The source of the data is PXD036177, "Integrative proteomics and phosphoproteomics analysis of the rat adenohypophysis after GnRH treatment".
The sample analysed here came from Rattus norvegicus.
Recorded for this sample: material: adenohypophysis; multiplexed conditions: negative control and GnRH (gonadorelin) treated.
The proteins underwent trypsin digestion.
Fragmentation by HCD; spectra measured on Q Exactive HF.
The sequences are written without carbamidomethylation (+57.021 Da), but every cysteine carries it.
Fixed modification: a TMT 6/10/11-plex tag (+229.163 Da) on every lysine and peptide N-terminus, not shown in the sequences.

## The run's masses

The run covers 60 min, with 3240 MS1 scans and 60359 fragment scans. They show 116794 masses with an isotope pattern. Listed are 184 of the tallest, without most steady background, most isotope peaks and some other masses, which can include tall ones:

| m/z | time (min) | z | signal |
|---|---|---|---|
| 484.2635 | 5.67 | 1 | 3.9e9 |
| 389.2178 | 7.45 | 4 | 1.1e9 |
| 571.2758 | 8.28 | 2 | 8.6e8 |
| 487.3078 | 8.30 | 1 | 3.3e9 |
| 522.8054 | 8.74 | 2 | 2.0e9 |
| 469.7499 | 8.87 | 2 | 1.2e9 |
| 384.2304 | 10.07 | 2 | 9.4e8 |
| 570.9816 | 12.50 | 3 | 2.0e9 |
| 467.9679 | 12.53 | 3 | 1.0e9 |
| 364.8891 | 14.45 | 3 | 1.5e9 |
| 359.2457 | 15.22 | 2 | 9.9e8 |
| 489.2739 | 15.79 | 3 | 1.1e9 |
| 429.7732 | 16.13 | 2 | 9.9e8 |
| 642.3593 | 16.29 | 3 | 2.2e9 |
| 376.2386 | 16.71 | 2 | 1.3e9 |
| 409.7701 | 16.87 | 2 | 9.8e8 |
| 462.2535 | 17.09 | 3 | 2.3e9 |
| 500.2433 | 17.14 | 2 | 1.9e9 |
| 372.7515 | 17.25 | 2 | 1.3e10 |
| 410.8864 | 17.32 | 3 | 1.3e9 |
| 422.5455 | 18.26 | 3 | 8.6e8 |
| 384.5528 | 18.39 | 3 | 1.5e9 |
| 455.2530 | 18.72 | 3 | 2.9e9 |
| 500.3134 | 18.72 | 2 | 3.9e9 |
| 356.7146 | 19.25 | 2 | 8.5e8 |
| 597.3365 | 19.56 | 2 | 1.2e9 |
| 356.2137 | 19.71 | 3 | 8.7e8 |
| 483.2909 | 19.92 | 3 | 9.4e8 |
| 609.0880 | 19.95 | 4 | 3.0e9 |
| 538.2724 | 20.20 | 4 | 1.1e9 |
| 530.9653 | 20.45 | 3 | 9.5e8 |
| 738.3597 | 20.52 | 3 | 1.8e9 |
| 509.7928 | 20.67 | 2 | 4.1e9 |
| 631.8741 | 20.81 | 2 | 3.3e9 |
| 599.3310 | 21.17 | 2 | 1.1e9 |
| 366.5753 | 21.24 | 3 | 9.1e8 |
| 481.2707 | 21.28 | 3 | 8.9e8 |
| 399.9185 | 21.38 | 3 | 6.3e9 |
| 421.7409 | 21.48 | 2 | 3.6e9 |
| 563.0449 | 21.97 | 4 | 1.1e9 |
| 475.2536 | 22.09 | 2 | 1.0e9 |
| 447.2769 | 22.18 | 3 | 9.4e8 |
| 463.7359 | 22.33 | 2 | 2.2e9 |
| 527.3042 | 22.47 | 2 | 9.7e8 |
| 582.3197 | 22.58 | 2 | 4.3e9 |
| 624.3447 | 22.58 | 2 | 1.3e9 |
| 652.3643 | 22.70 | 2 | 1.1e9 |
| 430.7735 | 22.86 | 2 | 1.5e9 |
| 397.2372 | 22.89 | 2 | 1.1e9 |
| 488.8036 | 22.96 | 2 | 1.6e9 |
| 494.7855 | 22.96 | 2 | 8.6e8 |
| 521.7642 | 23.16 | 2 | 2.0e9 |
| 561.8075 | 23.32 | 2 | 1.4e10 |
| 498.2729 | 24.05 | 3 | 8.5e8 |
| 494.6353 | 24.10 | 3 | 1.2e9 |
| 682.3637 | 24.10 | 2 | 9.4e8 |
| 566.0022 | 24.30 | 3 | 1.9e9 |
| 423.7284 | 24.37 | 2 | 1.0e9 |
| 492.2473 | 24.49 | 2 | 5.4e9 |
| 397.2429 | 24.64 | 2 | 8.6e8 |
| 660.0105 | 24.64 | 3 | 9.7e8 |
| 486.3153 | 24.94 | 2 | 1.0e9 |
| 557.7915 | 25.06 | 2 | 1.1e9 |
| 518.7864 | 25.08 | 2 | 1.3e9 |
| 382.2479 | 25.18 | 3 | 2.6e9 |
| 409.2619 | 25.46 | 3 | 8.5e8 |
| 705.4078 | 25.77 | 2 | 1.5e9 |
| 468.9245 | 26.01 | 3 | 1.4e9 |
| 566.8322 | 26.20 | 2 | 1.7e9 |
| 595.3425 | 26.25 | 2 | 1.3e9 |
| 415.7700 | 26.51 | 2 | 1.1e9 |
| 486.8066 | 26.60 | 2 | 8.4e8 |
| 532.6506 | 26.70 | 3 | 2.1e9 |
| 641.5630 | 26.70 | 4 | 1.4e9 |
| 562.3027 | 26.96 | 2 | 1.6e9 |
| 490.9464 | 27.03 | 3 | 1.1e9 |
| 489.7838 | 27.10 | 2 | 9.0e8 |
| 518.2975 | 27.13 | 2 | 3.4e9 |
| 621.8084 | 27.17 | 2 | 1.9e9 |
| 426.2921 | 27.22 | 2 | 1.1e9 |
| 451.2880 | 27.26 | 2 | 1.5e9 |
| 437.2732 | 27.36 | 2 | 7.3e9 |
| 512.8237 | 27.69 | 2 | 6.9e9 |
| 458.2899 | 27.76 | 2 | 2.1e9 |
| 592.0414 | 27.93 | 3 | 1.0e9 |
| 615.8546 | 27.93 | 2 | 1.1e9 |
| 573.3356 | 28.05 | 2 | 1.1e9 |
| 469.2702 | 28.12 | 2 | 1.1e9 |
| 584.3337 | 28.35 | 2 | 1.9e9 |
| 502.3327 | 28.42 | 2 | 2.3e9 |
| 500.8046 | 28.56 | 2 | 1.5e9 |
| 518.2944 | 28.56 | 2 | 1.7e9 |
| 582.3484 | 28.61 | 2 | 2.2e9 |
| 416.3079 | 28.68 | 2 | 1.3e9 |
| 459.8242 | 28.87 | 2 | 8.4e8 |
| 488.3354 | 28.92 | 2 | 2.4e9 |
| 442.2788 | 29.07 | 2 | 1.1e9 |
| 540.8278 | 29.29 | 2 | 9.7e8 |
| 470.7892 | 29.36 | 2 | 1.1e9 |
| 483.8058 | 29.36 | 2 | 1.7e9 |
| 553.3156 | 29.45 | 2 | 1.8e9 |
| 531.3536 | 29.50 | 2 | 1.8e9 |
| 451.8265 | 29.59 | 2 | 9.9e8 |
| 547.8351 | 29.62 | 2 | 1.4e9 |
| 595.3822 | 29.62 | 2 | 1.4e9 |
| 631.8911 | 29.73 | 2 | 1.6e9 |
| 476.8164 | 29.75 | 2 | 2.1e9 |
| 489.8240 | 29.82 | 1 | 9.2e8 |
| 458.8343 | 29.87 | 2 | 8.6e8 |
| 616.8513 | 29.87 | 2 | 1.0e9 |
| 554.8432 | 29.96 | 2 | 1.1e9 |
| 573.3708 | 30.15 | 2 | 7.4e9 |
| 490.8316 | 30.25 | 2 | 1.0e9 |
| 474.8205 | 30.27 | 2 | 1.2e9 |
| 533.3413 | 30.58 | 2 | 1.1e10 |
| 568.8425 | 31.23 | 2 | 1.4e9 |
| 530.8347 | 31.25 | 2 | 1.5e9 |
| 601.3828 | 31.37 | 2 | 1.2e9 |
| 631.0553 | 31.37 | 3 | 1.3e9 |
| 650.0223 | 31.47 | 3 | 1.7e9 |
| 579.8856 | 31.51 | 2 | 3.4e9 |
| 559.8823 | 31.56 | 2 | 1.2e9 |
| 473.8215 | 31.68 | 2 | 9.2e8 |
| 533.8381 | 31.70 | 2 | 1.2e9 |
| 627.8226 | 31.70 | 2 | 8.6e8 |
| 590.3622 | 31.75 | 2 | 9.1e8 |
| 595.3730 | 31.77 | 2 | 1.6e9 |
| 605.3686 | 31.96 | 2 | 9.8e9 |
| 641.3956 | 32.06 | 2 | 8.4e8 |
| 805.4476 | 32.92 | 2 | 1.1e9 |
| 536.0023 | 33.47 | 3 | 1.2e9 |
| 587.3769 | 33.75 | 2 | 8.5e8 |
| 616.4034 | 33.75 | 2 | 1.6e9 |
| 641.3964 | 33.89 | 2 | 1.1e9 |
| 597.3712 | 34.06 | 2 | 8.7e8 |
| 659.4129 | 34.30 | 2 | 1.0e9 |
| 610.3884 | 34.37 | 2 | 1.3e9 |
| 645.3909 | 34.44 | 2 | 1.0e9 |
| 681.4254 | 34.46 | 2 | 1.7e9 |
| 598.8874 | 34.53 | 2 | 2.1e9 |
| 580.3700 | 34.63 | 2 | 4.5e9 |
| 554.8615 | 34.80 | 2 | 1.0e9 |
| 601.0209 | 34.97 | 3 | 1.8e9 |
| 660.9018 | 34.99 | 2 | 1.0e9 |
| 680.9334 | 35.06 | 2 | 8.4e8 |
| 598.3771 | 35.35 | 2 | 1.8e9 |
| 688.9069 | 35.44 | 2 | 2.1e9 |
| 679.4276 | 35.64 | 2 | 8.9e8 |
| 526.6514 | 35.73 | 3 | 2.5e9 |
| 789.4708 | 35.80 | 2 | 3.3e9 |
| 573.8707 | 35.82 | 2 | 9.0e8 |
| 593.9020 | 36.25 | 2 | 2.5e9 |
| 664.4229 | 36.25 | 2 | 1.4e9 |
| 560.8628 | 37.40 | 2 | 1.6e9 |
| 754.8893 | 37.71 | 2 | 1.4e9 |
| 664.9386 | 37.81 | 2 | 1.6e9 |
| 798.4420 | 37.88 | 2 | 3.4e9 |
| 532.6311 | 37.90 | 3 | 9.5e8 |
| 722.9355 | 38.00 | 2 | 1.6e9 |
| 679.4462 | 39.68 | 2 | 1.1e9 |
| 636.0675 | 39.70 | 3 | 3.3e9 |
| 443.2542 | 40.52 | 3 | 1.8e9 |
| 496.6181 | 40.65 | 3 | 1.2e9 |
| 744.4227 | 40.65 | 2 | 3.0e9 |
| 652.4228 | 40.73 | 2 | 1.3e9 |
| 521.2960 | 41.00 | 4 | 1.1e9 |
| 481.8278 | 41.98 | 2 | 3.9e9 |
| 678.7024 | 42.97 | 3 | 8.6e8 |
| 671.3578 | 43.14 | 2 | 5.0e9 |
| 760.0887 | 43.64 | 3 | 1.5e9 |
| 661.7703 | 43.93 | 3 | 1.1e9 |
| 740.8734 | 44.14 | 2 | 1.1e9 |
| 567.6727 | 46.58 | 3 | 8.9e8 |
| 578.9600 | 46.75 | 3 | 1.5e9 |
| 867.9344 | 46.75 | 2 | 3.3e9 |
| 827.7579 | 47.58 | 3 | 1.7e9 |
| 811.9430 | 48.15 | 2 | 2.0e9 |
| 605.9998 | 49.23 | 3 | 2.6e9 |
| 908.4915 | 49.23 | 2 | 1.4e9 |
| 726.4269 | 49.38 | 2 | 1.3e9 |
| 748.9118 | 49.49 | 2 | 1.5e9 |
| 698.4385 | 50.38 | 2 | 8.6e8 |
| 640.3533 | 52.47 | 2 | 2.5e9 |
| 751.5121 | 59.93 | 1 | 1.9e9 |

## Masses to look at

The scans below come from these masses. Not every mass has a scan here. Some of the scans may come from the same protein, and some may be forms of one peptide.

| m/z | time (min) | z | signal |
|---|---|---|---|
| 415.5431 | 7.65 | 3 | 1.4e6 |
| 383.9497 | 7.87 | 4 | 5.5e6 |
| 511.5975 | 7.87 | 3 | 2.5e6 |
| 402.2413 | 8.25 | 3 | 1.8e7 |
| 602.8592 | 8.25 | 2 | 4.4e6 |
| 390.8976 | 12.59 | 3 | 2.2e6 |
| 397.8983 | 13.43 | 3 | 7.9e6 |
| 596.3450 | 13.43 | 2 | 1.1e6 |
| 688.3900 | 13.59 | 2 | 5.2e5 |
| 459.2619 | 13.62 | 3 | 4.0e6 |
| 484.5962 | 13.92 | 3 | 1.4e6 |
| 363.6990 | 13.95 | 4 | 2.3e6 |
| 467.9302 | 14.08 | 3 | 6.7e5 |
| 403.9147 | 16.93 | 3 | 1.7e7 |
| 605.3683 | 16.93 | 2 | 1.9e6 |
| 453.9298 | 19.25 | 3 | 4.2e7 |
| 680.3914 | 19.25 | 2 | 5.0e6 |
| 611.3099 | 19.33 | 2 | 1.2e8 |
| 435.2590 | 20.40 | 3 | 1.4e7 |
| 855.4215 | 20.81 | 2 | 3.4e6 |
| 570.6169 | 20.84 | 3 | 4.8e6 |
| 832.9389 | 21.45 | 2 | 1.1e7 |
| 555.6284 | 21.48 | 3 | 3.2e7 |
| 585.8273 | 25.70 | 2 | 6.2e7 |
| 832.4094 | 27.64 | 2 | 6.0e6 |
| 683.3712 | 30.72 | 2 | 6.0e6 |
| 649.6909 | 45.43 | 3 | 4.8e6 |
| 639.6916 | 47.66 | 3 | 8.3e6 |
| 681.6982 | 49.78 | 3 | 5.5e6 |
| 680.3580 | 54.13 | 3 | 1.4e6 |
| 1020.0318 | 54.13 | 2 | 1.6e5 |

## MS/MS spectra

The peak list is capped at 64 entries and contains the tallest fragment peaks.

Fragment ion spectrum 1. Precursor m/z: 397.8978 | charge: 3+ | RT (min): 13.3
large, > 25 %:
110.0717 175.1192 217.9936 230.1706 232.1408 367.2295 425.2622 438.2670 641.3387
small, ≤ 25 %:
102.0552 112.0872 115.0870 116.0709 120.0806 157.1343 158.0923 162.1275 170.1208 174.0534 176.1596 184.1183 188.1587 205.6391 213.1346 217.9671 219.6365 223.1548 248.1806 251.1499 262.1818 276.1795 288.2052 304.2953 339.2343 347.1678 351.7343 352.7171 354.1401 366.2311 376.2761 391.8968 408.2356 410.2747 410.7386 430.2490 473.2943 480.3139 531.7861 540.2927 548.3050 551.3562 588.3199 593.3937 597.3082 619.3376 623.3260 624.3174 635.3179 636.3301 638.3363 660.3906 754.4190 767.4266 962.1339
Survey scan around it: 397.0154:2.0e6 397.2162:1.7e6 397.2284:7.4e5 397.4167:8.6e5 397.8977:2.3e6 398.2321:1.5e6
Sequence: HALTDHLR - 0.99
Peak annotations: imm. H (110.0717) | b2 (438.2670) | b1 (367.2295) | tag ion (230.1706) | y1 (175.1192) | y3 (425.2622) | y5 (641.3387) | y4 (540.2927) | y2 (288.2052) | y1-NH3 (158.0923) | b2 2+ (219.6365) | b1 2+ (184.1183) | y3 2+ (213.1346) | imm. R-NH3 (112.0872) | a1 (339.2343) | internal HL (251.1499) | b3 (551.3562) | internal HL-CO (223.1548) | y5-NH3 (624.3174) | y6 (754.4190) | a2 (410.2747) | internal TDH (354.1401) | b5 (767.4266) | b3 2+ (276.1795) | y5-H2O (623.3260) | parent-H2O 3+ (391.8968) | y3-NH3 (408.2356)

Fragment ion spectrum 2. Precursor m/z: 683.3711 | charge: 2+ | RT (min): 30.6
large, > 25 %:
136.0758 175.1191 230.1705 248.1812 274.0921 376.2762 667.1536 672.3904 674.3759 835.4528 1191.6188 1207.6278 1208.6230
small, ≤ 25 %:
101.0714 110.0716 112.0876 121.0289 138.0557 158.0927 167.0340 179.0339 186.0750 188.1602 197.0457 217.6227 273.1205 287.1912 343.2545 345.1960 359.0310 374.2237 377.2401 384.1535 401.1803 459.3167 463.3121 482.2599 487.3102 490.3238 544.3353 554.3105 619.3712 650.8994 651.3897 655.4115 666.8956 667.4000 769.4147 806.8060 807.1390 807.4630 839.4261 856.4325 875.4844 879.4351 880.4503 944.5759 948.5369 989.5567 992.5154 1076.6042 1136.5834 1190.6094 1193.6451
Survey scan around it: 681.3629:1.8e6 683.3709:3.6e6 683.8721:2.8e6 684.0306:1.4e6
Sequence: GSIGQYIQDR - 0.99
Peak annotations: y1 (175.1191) | tag ion (230.1705) | b9 (1191.6188) | b5 (672.3904) | b6 (835.4528) | imm. Y (136.0758) | parent-H2O 2+ (674.3759) | b7 (948.5369) | y7 (879.4351) | b2 (374.2237) | imm. Q (101.0714) | b3 (487.3102) | y1-NH3 (158.0927) | b1 (287.1912) | b4 (544.3353) | a6 (807.4630) | y3-NH3 (401.1803) | y8 (992.5154) | a3 (459.3167) | imm. R-NH3 (112.0876) | y2-NH3 (273.1205) | b8 (1076.6042)

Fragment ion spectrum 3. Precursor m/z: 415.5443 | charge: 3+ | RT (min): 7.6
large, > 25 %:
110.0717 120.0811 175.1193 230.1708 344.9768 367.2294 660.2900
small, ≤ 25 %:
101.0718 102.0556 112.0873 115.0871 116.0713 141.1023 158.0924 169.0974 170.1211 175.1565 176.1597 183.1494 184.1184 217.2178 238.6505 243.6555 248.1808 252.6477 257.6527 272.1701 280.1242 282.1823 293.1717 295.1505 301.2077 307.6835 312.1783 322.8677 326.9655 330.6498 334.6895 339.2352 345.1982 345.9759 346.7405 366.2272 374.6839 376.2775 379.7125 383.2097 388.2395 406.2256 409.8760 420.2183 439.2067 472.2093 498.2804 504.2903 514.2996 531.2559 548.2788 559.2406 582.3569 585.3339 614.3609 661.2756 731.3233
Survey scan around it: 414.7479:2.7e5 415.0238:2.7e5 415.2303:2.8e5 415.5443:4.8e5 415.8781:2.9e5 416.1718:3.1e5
Sequence: HFATSCHR - 0.99
Peak annotations: b1 (367.2294) | imm. F (120.0811) | imm. H (110.0717) | y1 (175.1193) | tag ion (230.1708) | y5 (660.2900) | y4 (559.2406) | b2 2+ (257.6527) | b2 (514.2996) | a1 (339.2352) | y3 (472.2093) | y6 (731.3233) | b1 2+ (184.1184) | y2 (312.1783) | imm. R-NH3 (112.0873) | y1-NH3 (158.0924) | b3 2+ (293.1717) | b3 (585.3339) | y4 2+ (280.1242) | y5 2+ (330.6498) | y2-NH3 (295.1505) | b4-H2O 2+ (334.6895)

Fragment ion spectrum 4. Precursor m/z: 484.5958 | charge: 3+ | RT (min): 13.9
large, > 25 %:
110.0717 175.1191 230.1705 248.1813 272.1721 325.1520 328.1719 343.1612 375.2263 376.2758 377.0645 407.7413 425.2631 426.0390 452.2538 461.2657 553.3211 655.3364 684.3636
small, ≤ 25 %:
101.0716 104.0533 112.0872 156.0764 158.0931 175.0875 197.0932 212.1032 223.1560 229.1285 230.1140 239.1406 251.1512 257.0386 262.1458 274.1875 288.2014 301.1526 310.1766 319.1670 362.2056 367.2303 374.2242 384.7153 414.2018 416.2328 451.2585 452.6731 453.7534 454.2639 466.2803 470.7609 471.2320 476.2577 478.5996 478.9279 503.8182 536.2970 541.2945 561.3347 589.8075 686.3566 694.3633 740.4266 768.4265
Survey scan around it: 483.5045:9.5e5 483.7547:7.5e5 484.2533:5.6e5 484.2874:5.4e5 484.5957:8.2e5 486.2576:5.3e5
Sequence: HSSNLMQHIR - 0.99
Peak annotations: y1 (175.1191) | imm. H (110.0717) | tag ion (230.1705) | y4 (553.3211) | b4 (655.3364) | y5 (684.3636) | b4 2+ (328.1719) | y3 (425.2631) | imm. M (104.0533) | y1-NH3 (158.0931) | b4-H2O 2+ (319.1670) | y2 (288.2014) | b1 (367.2303) | b5 2+ (384.7153) | b5 (768.4265) | imm. R-NH3 (112.0872) | b3-H2O 2+ (262.1458) | imm. Q (101.0716) | b2 (454.2639) | y4-NH3 (536.2970) | b3 (541.2945) | a5 (740.4266) | parent-H2O 3+ (478.5996)

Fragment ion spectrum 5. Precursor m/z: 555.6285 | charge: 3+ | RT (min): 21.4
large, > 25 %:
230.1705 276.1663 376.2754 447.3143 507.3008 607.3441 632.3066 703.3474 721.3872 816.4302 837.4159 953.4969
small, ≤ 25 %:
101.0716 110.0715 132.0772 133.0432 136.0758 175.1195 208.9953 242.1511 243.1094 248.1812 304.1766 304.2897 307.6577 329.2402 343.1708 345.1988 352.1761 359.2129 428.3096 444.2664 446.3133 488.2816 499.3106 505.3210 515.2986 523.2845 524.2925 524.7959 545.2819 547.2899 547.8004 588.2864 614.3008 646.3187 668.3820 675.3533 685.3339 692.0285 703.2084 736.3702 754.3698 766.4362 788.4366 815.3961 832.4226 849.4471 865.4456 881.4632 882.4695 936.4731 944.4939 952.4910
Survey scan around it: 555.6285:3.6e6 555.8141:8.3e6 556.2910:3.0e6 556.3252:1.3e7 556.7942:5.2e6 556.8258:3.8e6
Sequence: EGESALQNCAK - 0.99
Peak annotations: b5 (703.3474) | y1 (376.2754) | y2 (447.3143) | tag ion (230.1705) | b6 (816.4302) | y4 (721.3872) | y3 (607.3441) | b4 (632.3066) | imm. Q (101.0716) | b4-H2O (614.3008) | b7 (944.4939) | a5 (675.3533) | y5-NH3 (832.4226) | imm. C(cam) (133.0432) | b3 (545.2819) | b5-H2O (685.3339) | internal QN (243.1094) | a6 (788.4366) | internal LQ (242.1511) | b1 (359.2129) | y5 (849.4471) | y3 2+ (304.1766)

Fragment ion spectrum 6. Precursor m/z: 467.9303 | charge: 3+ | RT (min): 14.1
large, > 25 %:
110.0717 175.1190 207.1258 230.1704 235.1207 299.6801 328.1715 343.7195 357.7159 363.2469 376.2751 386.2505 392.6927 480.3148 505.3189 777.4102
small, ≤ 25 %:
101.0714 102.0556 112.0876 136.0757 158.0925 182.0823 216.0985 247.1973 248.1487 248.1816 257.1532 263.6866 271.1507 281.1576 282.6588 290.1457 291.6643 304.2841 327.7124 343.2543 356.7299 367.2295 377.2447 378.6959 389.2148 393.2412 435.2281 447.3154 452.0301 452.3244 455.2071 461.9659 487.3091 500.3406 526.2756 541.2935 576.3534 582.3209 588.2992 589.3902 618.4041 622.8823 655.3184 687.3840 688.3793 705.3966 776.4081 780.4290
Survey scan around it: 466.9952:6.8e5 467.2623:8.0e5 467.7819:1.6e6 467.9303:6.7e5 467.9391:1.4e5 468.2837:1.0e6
Sequence: SSHNELEK - 0.98
Peak annotations: imm. H (110.0717) | y1 (376.2751) | tag ion (230.1704) | y2 (505.3189) | b4 2+ (328.1715) | b5 2+ (392.6927) | imm. E (102.0556) | y3 (618.4041) | b3 (541.2935) | b3 2+ (271.1507) | y2-H2O (487.3091)

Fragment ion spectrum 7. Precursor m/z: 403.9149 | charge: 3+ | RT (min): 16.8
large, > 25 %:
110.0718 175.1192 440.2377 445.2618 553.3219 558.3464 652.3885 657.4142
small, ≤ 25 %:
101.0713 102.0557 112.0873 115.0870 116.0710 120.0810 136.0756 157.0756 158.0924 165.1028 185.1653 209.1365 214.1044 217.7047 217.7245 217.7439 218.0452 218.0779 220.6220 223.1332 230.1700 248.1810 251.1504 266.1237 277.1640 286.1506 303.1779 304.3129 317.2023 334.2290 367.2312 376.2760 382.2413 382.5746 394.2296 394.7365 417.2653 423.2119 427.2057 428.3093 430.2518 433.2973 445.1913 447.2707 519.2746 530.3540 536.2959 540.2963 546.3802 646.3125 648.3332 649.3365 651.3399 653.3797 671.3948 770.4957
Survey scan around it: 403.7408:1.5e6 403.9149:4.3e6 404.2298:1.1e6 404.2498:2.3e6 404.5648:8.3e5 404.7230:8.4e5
Sequence: SQLVIHQR - 0.99
Peak annotations: b2 (445.2618) | b3 (558.3464) | y4 (553.3219) | y3 (440.2377) | y1 (175.1192) | imm. H (110.0718) | b4 (657.4142) | y5 (652.3885) | tag ion (230.1700) | y3 2+ (220.6220) | y2 (303.1779) | a3 (530.3540) | imm. R-NH3 (112.0873) | y2-NH3 (286.1506) | b1 (317.2023) | y1-NH3 (158.0924) | internal IH (251.1504) | y3-NH3 (423.2119) | a2 (417.2653) | y4-NH3 (536.2959) | y4 2+ (277.1640) | y7 2+ (447.2707) | b5 (770.4957) | imm. Q (101.0713) | internal HQ (266.1237)

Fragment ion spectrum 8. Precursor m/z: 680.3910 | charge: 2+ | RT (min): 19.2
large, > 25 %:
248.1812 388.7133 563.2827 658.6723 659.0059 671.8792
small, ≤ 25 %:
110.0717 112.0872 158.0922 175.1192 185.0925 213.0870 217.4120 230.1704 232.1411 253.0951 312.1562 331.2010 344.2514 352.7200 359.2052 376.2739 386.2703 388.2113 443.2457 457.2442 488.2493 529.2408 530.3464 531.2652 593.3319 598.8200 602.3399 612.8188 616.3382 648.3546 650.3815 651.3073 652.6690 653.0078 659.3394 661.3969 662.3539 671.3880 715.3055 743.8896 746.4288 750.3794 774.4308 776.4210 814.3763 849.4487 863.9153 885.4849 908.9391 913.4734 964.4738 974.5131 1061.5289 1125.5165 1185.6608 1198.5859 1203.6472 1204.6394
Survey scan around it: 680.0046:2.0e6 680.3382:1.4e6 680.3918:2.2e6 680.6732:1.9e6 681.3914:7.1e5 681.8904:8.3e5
Sequence: RAEVLMGAQR - 0.90
Peak annotations: parent-NH3 2+ (671.8792) | y1 (175.1192) | tag ion (230.1704) | parent-H2O 2+ (671.3880) | y9 (974.5131) | b1 (386.2703) | y1-NH3 (158.0922) | imm. R-NH3 (112.0872) | b9 (1185.6608) | b9 2+ (593.3319) | y7 (774.4308)

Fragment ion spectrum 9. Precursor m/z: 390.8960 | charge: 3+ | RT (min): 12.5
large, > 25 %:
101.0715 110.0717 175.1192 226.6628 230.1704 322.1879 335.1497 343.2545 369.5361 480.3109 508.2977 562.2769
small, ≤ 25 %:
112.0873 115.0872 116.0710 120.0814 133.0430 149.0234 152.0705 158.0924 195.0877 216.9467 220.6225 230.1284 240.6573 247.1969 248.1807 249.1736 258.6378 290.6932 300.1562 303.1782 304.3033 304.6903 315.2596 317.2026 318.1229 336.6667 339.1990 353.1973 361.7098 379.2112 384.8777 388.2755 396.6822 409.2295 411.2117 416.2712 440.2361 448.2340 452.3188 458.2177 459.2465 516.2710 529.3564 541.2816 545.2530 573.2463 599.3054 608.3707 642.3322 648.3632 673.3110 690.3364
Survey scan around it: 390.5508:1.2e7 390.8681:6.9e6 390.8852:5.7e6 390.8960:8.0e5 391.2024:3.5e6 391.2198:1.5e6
Sequence: SVLTTHQR - 0.90
Peak annotations: imm. H (110.0717) | y1 (175.1192) | tag ion (230.1704) | imm. Q (101.0715) | b2 (416.2712) | imm. R-NH3 (112.0873) | b3 (529.3564) | y3 (440.2361) | y1-NH3 (158.0924) | y4 (541.2816) | y3 2+ (220.6225) | y5 (642.3322) | y2 (303.1782) | b1 (317.2026) | a2 (388.2755)

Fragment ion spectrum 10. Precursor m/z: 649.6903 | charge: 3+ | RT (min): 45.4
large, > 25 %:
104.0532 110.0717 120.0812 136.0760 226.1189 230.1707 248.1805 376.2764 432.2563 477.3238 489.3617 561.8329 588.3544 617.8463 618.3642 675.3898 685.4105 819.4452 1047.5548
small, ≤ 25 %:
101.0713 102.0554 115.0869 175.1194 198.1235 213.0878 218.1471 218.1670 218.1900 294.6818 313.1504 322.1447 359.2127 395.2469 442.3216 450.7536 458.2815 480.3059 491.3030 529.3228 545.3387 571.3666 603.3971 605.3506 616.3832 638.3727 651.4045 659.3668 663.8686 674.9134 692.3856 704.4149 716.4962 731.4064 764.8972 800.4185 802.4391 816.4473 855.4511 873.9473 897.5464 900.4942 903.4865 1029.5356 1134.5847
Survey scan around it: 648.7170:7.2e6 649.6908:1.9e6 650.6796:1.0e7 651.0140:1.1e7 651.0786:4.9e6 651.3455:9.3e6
Sequence: EVFVDIDPQSPDK - 0.99
Peak annotations: y1 (376.2764) | imm. F (120.0812) | b7 (1047.5548) | y3 (588.3544) | y4 (675.3898) | b5 (819.4452) | tag ion (230.1707) | b3 (605.3506) | y2 (491.3030) | internal PQS (313.1504) | y3 2+ (294.6818) | y6 2+ (450.7536) | b2 (458.2815) | imm. E (102.0554) | b4 (704.4149) | imm. Q (101.0713) | y6 (900.4942) | b1 (359.2127)
Apparently also in the isolation window: LVENMSSGTADALGLSR, charge 3, m/z 650.68; its peaks: y1 (175.1194) | y4 (432.2563) | b2 (442.3216) | y5 (545.3387) | b3 (571.3666) | b4 (685.4105) | y7 (731.4064) | y8 (802.4391) | b5 (816.4473) | b6 (903.4865)

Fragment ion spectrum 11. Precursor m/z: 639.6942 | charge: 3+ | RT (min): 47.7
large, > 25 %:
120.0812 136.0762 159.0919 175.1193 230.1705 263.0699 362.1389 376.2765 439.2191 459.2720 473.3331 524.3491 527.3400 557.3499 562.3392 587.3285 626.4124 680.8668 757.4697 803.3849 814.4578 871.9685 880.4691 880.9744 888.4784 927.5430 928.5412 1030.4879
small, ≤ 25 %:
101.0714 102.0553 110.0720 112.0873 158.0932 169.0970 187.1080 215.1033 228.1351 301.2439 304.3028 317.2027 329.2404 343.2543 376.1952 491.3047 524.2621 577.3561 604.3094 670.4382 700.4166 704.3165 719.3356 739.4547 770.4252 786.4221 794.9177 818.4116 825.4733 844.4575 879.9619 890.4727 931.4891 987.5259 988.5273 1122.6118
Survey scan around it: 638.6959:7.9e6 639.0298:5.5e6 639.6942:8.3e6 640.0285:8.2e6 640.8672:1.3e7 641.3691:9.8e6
Sequence: VLDISIPASPEQIQR with a sodium ion in place of a proton (+21.982 Da); the site is not settled - 0.40; alternatively something else - 0.60
Peak annotations: b3 (557.3499) | y1 (175.1193) | y12 2+ (680.8668) | tag ion (230.1705) | b5 (757.4697) | y9-NH3 (1030.4879) | imm. Q (101.0714) | y14 2+ (794.9177) | b5-H2O (739.4547) | imm. R-NH3 (112.0873) | y9 2+ (524.2621) | b1 (329.2404) | b4 (670.4382) | a1 (301.2439) | y1-NH3 (158.0932)

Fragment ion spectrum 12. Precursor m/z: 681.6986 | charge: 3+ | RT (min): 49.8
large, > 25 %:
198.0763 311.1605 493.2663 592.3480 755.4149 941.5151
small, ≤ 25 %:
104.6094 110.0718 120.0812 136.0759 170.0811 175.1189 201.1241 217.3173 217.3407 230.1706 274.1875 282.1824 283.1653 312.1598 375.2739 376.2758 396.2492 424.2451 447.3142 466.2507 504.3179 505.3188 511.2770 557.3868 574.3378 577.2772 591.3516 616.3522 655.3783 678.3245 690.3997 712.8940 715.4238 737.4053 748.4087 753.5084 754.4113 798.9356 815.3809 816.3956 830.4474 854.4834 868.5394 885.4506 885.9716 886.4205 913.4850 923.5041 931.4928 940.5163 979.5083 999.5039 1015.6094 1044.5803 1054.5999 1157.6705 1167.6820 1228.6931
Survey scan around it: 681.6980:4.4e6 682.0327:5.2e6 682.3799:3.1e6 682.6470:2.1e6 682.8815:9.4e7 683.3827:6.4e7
Sequence: SLADVDTILAHTMGDVR - 0.90
Peak annotations: y2 (274.1875) | tag ion (230.1706) | b7 (931.4928) | b6 (830.4474) | b4 (616.3522) | y8 (886.4205) | imm. H (110.0718) | y7 (815.3809) | y6 (678.3245) | b7-H2O (913.4850) | y9 (999.5039) | y1 (175.1189) | b8 (1044.5803) | b5 (715.4238) | b9 (1157.6705) | b15 2+ (885.4506) | b10 (1228.6931) | y5 (577.2772)

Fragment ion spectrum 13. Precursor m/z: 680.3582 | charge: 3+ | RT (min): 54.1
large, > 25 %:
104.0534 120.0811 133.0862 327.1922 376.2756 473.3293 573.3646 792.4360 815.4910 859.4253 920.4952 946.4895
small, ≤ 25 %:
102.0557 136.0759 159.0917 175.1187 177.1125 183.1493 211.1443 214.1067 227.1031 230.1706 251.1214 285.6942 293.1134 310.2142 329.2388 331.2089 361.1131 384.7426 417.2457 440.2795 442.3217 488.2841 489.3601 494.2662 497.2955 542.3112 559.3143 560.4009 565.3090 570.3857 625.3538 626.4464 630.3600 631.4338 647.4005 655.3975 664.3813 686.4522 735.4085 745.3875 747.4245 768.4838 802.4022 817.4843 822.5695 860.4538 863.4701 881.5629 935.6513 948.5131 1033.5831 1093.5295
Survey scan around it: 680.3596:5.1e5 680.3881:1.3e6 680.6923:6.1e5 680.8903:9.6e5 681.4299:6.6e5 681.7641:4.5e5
Sequence: VLMLEMFSGGDAAALER - 0.99
Peak annotations: b5 (815.4910) | imm. F (120.0811) | y9 (859.4253) | imm. M (104.0534) | b3 (573.3646) | y6 (630.3600) | b4 (686.4522) | tag ion (230.1706) | y1 (175.1187) | y5 (559.3143) | y11 (1093.5295) | y8 (802.4022) | y4 (488.2841) | imm. E (102.0557) | b2 (442.3217) | y7 (745.3875) | b1 (329.2388) | y3 (417.2457)

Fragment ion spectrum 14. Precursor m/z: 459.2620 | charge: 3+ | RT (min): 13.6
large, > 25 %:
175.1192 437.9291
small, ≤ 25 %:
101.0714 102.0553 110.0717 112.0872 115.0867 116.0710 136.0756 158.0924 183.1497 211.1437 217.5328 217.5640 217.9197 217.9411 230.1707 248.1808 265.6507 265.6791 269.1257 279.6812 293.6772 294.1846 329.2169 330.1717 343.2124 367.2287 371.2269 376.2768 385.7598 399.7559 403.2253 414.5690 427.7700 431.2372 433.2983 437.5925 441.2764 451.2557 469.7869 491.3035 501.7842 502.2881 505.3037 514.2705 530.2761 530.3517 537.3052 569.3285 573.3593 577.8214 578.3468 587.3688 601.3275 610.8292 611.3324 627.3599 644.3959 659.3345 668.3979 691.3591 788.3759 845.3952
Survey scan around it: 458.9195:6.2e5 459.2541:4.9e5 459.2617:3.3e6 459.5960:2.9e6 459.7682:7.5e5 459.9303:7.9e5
Sequence: RAEVLM[Oxidation]GAQR - 0.99
Peak annotations: parent-CH4SO 3+ (437.9291) | y1 (175.1192) | tag ion (230.1707) | y5-CH4SO (514.2705) | y4 (431.2372) | b3-NH3 (569.3285) | b3 2+ (293.6772) | b4-NH3 (668.3979) | imm. E (102.0553) | y6-CH4SO (627.3599) | imm. R-NH3 (112.0872) | b8 2+ (537.3052) | b4 2+ (343.2124) | b5 2+ (399.7559) | y1-NH3 (158.0924) | b9 2+ (601.3275) | imm. Q (101.0714) | y6 (691.3591) | b7 2+ (501.7842)

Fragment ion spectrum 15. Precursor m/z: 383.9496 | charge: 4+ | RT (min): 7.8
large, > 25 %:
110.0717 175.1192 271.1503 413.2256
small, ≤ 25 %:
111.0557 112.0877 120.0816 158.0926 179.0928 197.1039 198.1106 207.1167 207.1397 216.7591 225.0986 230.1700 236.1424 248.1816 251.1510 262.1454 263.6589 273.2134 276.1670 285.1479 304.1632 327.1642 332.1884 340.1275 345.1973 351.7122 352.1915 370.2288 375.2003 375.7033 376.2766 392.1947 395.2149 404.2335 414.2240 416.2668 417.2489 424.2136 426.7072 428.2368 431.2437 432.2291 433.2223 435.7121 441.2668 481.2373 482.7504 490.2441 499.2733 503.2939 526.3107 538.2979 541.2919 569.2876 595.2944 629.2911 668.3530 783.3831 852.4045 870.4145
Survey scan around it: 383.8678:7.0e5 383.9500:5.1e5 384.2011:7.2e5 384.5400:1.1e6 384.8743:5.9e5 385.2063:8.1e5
Sequence: DSHVDSHLHTR - 0.99
Peak annotations: imm. H (110.0717) | y3 (413.2256) | y1 (175.1192) | b1 (345.1973) | y2 (276.1670) | y4 (526.3107) | b2 (432.2291) | y3 2+ (207.1167) | b3 (569.2876) | internal SH (225.0986) | y6 2+ (375.7033) | y7 2+ (433.2223) | b3 2+ (285.1479) | b5 (783.3831) | internal SH-CO (197.1039) | tag ion (230.1700) | y5 2+ (332.1884) | y3-H2O 2+ (198.1106) | a2 (404.2335) | y8 2+ (482.7504) | b6 (870.4145) | b5 2+ (392.1947) | imm. R-NH3 (112.0877) | b6 2+ (435.7121) | y1-NH3 (158.0926) | b6-H2O (852.4045) | y4 2+ (263.6589) | internal DSH (340.1275) | a3 (541.2919) | y3-H2O (395.2149) | internal HL (251.1510) | b6-H2O 2+ (426.7072) | y7-H2O 2+ (424.2136) | b4 (668.3530)

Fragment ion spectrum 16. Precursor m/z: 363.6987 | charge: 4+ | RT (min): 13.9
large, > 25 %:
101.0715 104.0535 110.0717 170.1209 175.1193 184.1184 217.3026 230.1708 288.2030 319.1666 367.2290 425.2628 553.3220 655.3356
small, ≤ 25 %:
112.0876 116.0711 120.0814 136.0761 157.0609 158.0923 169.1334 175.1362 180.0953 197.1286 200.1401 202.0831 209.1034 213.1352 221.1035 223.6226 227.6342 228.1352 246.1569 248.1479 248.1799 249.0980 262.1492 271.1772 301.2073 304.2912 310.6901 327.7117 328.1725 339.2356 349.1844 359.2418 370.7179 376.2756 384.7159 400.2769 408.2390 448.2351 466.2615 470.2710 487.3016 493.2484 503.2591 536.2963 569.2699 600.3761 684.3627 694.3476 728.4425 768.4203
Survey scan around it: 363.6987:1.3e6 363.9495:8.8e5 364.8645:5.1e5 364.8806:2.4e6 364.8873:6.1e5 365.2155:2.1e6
The same neutral mass as scan 4, at another charge and at about the same time. Recurring here: that scan's b4 2+, b5, b5 2+, y1, y2, y3, y4 and y5.
Sequence: HSSNLMQHIR - 0.99
Peak annotations: imm. H (110.0717) | y1 (175.1193) | tag ion (230.1708) | b1 (367.2290) | y3 (425.2628) | imm. Q (101.0715) | y2 (288.2030) | b1 2+ (184.1184) | imm. M (104.0535) | b4 (655.3356) | y4 (553.3220) | b4-H2O 2+ (319.1666) | b4 2+ (328.1725) | y4-NH3 (536.2963) | y5 (684.3627) | internal NL-CO (200.1401) | y3 2+ (213.1352) | imm. R-NH3 (112.0876) | a1 (339.2356) | y1-NH3 (158.0923) | b5 (768.4203) | y2-NH3 (271.1772) | internal SN (202.0831) | internal NL (228.1352) | b2 2+ (227.6342) | b5 2+ (384.7159) | y3-NH3 (408.2390)

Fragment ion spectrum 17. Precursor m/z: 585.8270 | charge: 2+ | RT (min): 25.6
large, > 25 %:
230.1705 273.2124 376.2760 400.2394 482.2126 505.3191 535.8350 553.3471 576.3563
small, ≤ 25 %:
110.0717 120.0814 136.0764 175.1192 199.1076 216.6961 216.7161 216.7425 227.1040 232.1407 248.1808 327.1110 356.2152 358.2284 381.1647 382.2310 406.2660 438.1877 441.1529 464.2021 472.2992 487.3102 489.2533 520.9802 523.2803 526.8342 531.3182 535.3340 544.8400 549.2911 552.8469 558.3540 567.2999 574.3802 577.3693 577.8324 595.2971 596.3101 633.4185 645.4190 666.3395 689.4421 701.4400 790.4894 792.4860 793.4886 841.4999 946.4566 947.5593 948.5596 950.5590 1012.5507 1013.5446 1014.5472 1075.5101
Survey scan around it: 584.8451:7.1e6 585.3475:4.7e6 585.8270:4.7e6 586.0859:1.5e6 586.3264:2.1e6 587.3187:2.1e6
Sequence: no peptide assigned

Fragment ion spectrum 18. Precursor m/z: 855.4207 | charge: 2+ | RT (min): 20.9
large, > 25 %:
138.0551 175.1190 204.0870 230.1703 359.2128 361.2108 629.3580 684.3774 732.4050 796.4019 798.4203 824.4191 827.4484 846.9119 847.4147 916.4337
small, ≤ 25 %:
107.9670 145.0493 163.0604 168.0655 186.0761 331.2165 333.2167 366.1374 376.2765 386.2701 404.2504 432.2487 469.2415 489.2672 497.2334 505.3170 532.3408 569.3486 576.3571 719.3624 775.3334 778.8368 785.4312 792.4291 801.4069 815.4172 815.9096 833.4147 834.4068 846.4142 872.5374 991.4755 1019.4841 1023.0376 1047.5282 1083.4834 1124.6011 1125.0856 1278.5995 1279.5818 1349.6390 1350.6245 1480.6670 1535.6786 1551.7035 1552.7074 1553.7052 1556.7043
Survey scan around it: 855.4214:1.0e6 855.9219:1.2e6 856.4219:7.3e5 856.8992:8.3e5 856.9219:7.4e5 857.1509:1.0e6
Sequence: MAGTEQSLNSASER - 0.99
Peak annotations: b7-H2O (916.4337) | tag ion (230.1703) | b6 (847.4147) | y1 (175.1190) | parent-NH3 2+ (846.9119) | b1 (361.2108) | b2 (432.2487) | parent-H2O 2+ (846.4142) | y13 (1349.6390) | y12 (1278.5995) | a1 (333.2167) | b5 (719.3624) | y9 (991.4755) | b3 (489.2672) | a2 (404.2504) | b8 (1047.5282)

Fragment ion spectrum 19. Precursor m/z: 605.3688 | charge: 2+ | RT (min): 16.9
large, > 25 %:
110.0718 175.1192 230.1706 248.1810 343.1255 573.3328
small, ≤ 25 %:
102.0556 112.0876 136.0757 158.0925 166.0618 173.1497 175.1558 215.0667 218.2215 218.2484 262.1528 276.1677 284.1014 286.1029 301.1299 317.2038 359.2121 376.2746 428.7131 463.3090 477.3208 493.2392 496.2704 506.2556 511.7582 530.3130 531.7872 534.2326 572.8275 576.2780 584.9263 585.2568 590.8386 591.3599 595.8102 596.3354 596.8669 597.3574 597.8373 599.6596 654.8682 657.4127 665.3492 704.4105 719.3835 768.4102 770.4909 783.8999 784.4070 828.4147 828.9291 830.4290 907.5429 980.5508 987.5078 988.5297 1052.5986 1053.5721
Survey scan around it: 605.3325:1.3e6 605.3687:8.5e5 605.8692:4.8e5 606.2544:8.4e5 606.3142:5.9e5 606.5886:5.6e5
The same neutral mass as scan 7, at another charge and at about the same time. The peaks in common include scan 7's b1, b4, b5 and y1.
Sequence: SQLVIHQR - 0.80; alternatively SNLIIHQR - 0.10
Peak annotations for the leading candidate: tag ion (230.1706) | y1 (175.1192) | imm. H (110.0718) | b4 (657.4127) | b5 (770.4909) | imm. R-NH3 (112.0876) | y1-NH3 (158.0925) | b1 (317.2038) | b6 (907.5429)

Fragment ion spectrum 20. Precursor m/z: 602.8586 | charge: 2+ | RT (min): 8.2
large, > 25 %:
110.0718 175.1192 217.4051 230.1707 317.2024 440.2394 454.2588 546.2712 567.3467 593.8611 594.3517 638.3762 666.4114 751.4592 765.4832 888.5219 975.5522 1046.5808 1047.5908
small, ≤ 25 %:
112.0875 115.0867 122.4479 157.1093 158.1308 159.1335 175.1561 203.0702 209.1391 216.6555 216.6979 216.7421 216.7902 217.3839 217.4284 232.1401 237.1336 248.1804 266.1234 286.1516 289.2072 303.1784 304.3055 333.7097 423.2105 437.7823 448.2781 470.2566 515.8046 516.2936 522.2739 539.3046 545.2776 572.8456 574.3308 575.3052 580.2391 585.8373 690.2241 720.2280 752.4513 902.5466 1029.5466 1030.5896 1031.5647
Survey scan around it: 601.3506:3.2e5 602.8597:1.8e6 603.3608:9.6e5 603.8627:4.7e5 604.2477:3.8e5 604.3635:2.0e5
Sequence: SHLVVHQR - 0.99
Peak annotations: y1 (175.1192) | tag ion (230.1707) | b5 (765.4832) | parent-NH3 2+ (594.3517) | b4 (666.4114) | imm. H (110.0718) | b3 (567.3467) | b1 (317.2024) | y7 (888.5219) | b2 (454.2588) | y3 (440.2394) | parent-H2O 2+ (593.8611) | y5 (638.3762) | y6 (751.4592) | y4 (539.3046) | b7 (1030.5896) | y3-NH3 (423.2105) | y2-NH3 (286.1516) | b6 (902.5466) | imm. R-NH3 (112.0875) | b7 2+ (515.8046) | y4-NH3 (522.2739) | a1 (289.2072) | y2 (303.1784) | internal HQ (266.1234) | y1-H2O (157.1093) | internal VH (237.1336) | b4 2+ (333.7097) | internal VH-CO (209.1391)

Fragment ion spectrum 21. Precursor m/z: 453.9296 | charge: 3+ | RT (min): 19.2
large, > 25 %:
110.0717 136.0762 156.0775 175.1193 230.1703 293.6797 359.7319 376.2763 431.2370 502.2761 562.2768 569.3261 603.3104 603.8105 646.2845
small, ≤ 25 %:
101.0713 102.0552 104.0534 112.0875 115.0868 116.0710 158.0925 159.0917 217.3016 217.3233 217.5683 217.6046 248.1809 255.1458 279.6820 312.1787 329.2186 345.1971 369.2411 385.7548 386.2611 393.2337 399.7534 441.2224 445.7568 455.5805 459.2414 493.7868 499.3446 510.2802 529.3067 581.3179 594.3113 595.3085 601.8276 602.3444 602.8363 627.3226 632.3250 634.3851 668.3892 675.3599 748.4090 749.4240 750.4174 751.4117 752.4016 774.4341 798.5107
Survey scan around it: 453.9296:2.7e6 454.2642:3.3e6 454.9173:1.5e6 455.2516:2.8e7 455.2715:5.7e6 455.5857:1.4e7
Compared with scan 14, this peptide measures about 16.00 Da lighter. The peaks in common include that scan's b3 2+, b5 2+, y1 and y4. Shifted by that mass, divided by the ion's charge: that scan's b7 2+ to 493.7868, b8 2+ to 529.3067, y6 to 675.3599.
Sequence: RAEVLMGAQR - 0.99
Peak annotations: y1 (175.1193) | y4 (431.2370) | tag ion (230.1703) | y5 (562.2768) | b3 2+ (293.6797) | b3-NH3 (569.3261) | imm. M (104.0534) | y1-NH3 (158.0925) | b4-NH3 (668.3892) | b7 2+ (493.7868) | y6 (675.3599) | imm. R-NH3 (112.0875) | imm. Q (101.0713) | b8 2+ (529.3067) | imm. E (102.0552) | b5 2+ (399.7534) | y7 (774.4341) | b5 (798.5107)

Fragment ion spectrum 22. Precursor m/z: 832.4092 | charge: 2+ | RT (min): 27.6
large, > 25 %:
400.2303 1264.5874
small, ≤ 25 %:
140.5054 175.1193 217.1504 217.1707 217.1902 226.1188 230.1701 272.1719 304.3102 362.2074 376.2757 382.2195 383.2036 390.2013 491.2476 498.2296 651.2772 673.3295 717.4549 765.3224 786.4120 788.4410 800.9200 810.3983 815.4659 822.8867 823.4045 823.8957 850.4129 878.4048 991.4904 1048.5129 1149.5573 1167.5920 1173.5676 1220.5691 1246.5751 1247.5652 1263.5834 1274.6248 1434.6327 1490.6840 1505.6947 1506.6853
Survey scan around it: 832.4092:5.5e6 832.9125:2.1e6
Sequence: CTCNLLGTDPQR - 0.99
Peak annotations: y3 (400.2303) | b9 (1264.5874) | y1 (175.1193) | tag ion (230.1701) | b6 (991.4904) | y3-NH3 (383.2036) | b5 (878.4048) | b1 (390.2013) | b4 (765.3224) | parent-NH3 2+ (823.8957) | y6 (673.3295) | parent-H2O 2+ (823.4045) | y11 (1274.6248) | internal PQ (226.1188) | b9-NH3 (1247.5652) | a1 (362.2074) | a5 (850.4129) | b7 (1048.5129) | b2 (491.2476) | y3-H2O (382.2195) | b8 (1149.5573) | y10 (1173.5676) | y7 (786.4120) | b3 (651.2772) | b9-H2O (1246.5751) | y4-NH3 (498.2296)

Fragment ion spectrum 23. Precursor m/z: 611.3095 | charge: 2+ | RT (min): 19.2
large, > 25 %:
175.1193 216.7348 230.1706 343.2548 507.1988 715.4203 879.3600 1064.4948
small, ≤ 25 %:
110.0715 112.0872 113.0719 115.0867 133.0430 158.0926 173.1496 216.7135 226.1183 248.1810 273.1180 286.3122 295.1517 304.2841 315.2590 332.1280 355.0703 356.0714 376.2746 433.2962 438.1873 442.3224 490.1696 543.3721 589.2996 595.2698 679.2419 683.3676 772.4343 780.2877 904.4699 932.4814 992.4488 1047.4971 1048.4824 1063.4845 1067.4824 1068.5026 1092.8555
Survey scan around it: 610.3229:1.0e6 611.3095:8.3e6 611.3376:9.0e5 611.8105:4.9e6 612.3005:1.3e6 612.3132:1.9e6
Sequence: LVTGDGCDR - 0.99
Peak annotations: y1 (175.1193) | y4 (507.1988) | tag ion (230.1706) | b5 (715.4203) | b1 (343.2548) | y8 (879.3600) | b8 (1047.4971) | b2 (442.3224) | y7 (780.2877) | a1 (315.2590) | y1-NH3 (158.0926) | b6 (772.4343) | b3 (543.3721) | imm. R-NH3 (112.0872) | y6 (679.2419) | imm. C(cam) (133.0430) | b7 (932.4814) | y2-NH3 (273.1180) | a7 (904.4699) | y4-NH3 (490.1696)

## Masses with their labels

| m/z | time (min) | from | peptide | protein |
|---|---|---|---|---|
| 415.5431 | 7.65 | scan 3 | HFATSCHR | Lamb2 |
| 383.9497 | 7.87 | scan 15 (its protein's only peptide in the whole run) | DSHVDSHLHTR | Amt (rests on one peptide) |
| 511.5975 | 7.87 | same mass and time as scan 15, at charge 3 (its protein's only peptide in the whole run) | DSHVDSHLHTR | Amt (rests on one peptide) |
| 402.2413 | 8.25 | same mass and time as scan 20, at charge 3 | SHLVVHQR | a variant or close relative of Zfp37 |
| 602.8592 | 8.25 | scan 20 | SHLVVHQR | a variant or close relative of Zfp37 |
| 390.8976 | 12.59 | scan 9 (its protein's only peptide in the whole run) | SVLTTHQR | Zfp719 (rests on one peptide) |
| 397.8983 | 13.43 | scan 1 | HALTDHLR | Zfp37 |
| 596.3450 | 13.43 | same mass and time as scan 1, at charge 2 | HALTDHLR | Zfp37 |
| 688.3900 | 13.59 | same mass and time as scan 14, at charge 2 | RAEVLM[Oxidation]GAQR | Lamb2 |
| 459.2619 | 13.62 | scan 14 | RAEVLM[Oxidation]GAQR | Lamb2 |
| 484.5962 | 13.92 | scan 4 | HSSNLMQHIR | Zfp37 |
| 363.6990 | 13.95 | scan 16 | HSSNLMQHIR | Zfp37 |
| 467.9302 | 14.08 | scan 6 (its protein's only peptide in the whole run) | SSHNELEK | Max dimerization protein 4 (Predicted), isoform CRA_c (A6IK38) (rests on one peptide) |
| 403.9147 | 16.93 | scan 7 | SQLVIHQR | Zfp37 |
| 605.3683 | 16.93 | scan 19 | SQLVIHQR (uncertain) | Zfp37, if the peptide is right |
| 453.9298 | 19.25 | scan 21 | RAEVLMGAQR | Lamb2 |
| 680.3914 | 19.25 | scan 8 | RAEVLMGAQR | Lamb2 |
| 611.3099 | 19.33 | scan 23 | LVTGDGCDR | Lamb2 |
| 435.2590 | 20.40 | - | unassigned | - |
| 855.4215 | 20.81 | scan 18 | MAGTEQSLNSASER | Lamb2 |
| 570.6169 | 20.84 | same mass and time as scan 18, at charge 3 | MAGTEQSLNSASER | Lamb2 |
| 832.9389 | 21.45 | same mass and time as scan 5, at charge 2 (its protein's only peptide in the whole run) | EGESALQNCAK | Ndufb10 (rests on one peptide) |
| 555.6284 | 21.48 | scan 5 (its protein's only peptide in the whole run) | EGESALQNCAK | Ndufb10 (rests on one peptide) |
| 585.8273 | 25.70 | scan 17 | unassigned | - |
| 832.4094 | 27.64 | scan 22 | CTCNLLGTDPQR | Lamb2 |
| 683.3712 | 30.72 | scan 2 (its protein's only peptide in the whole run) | GSIGQYIQDR | Cyld (rests on one peptide) |
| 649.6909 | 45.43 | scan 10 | EVFVDIDPQSPDK | Ndufaf7 |
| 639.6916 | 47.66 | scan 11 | VLDISIPASPEQIQR and a sodium ion in place of a proton (+21.982 Da), position not fixed by the fragments (only a guess) | Lamb2, if the peptide is right |
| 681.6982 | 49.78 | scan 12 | SLADVDTILAHTMGDVR | Lamb2 |
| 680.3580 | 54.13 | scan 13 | VLMLEMFSGGDAAALER | Lamb2 |
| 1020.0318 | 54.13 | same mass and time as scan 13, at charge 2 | VLMLEMFSGGDAAALER | Lamb2 |

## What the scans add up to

- Scans 1, 4, 7, 16 and 20: 4 peptides of Zinc finger protein 37 (Zfp37, O88553) or of its close relatives. Scan 19 may belong here too.
- Scans 3, 8, 12, 13, 14, 18, 21, 22 and 23: 7 peptides of Laminin subunit beta-2 (Lamb2, P15800). These scans cover residues 499-507, 727-743, 941-948, 1041-1052, 1370-1379, 1568-1584 and 1649-1662 of its 1801 residues. Scan 11 may belong here too.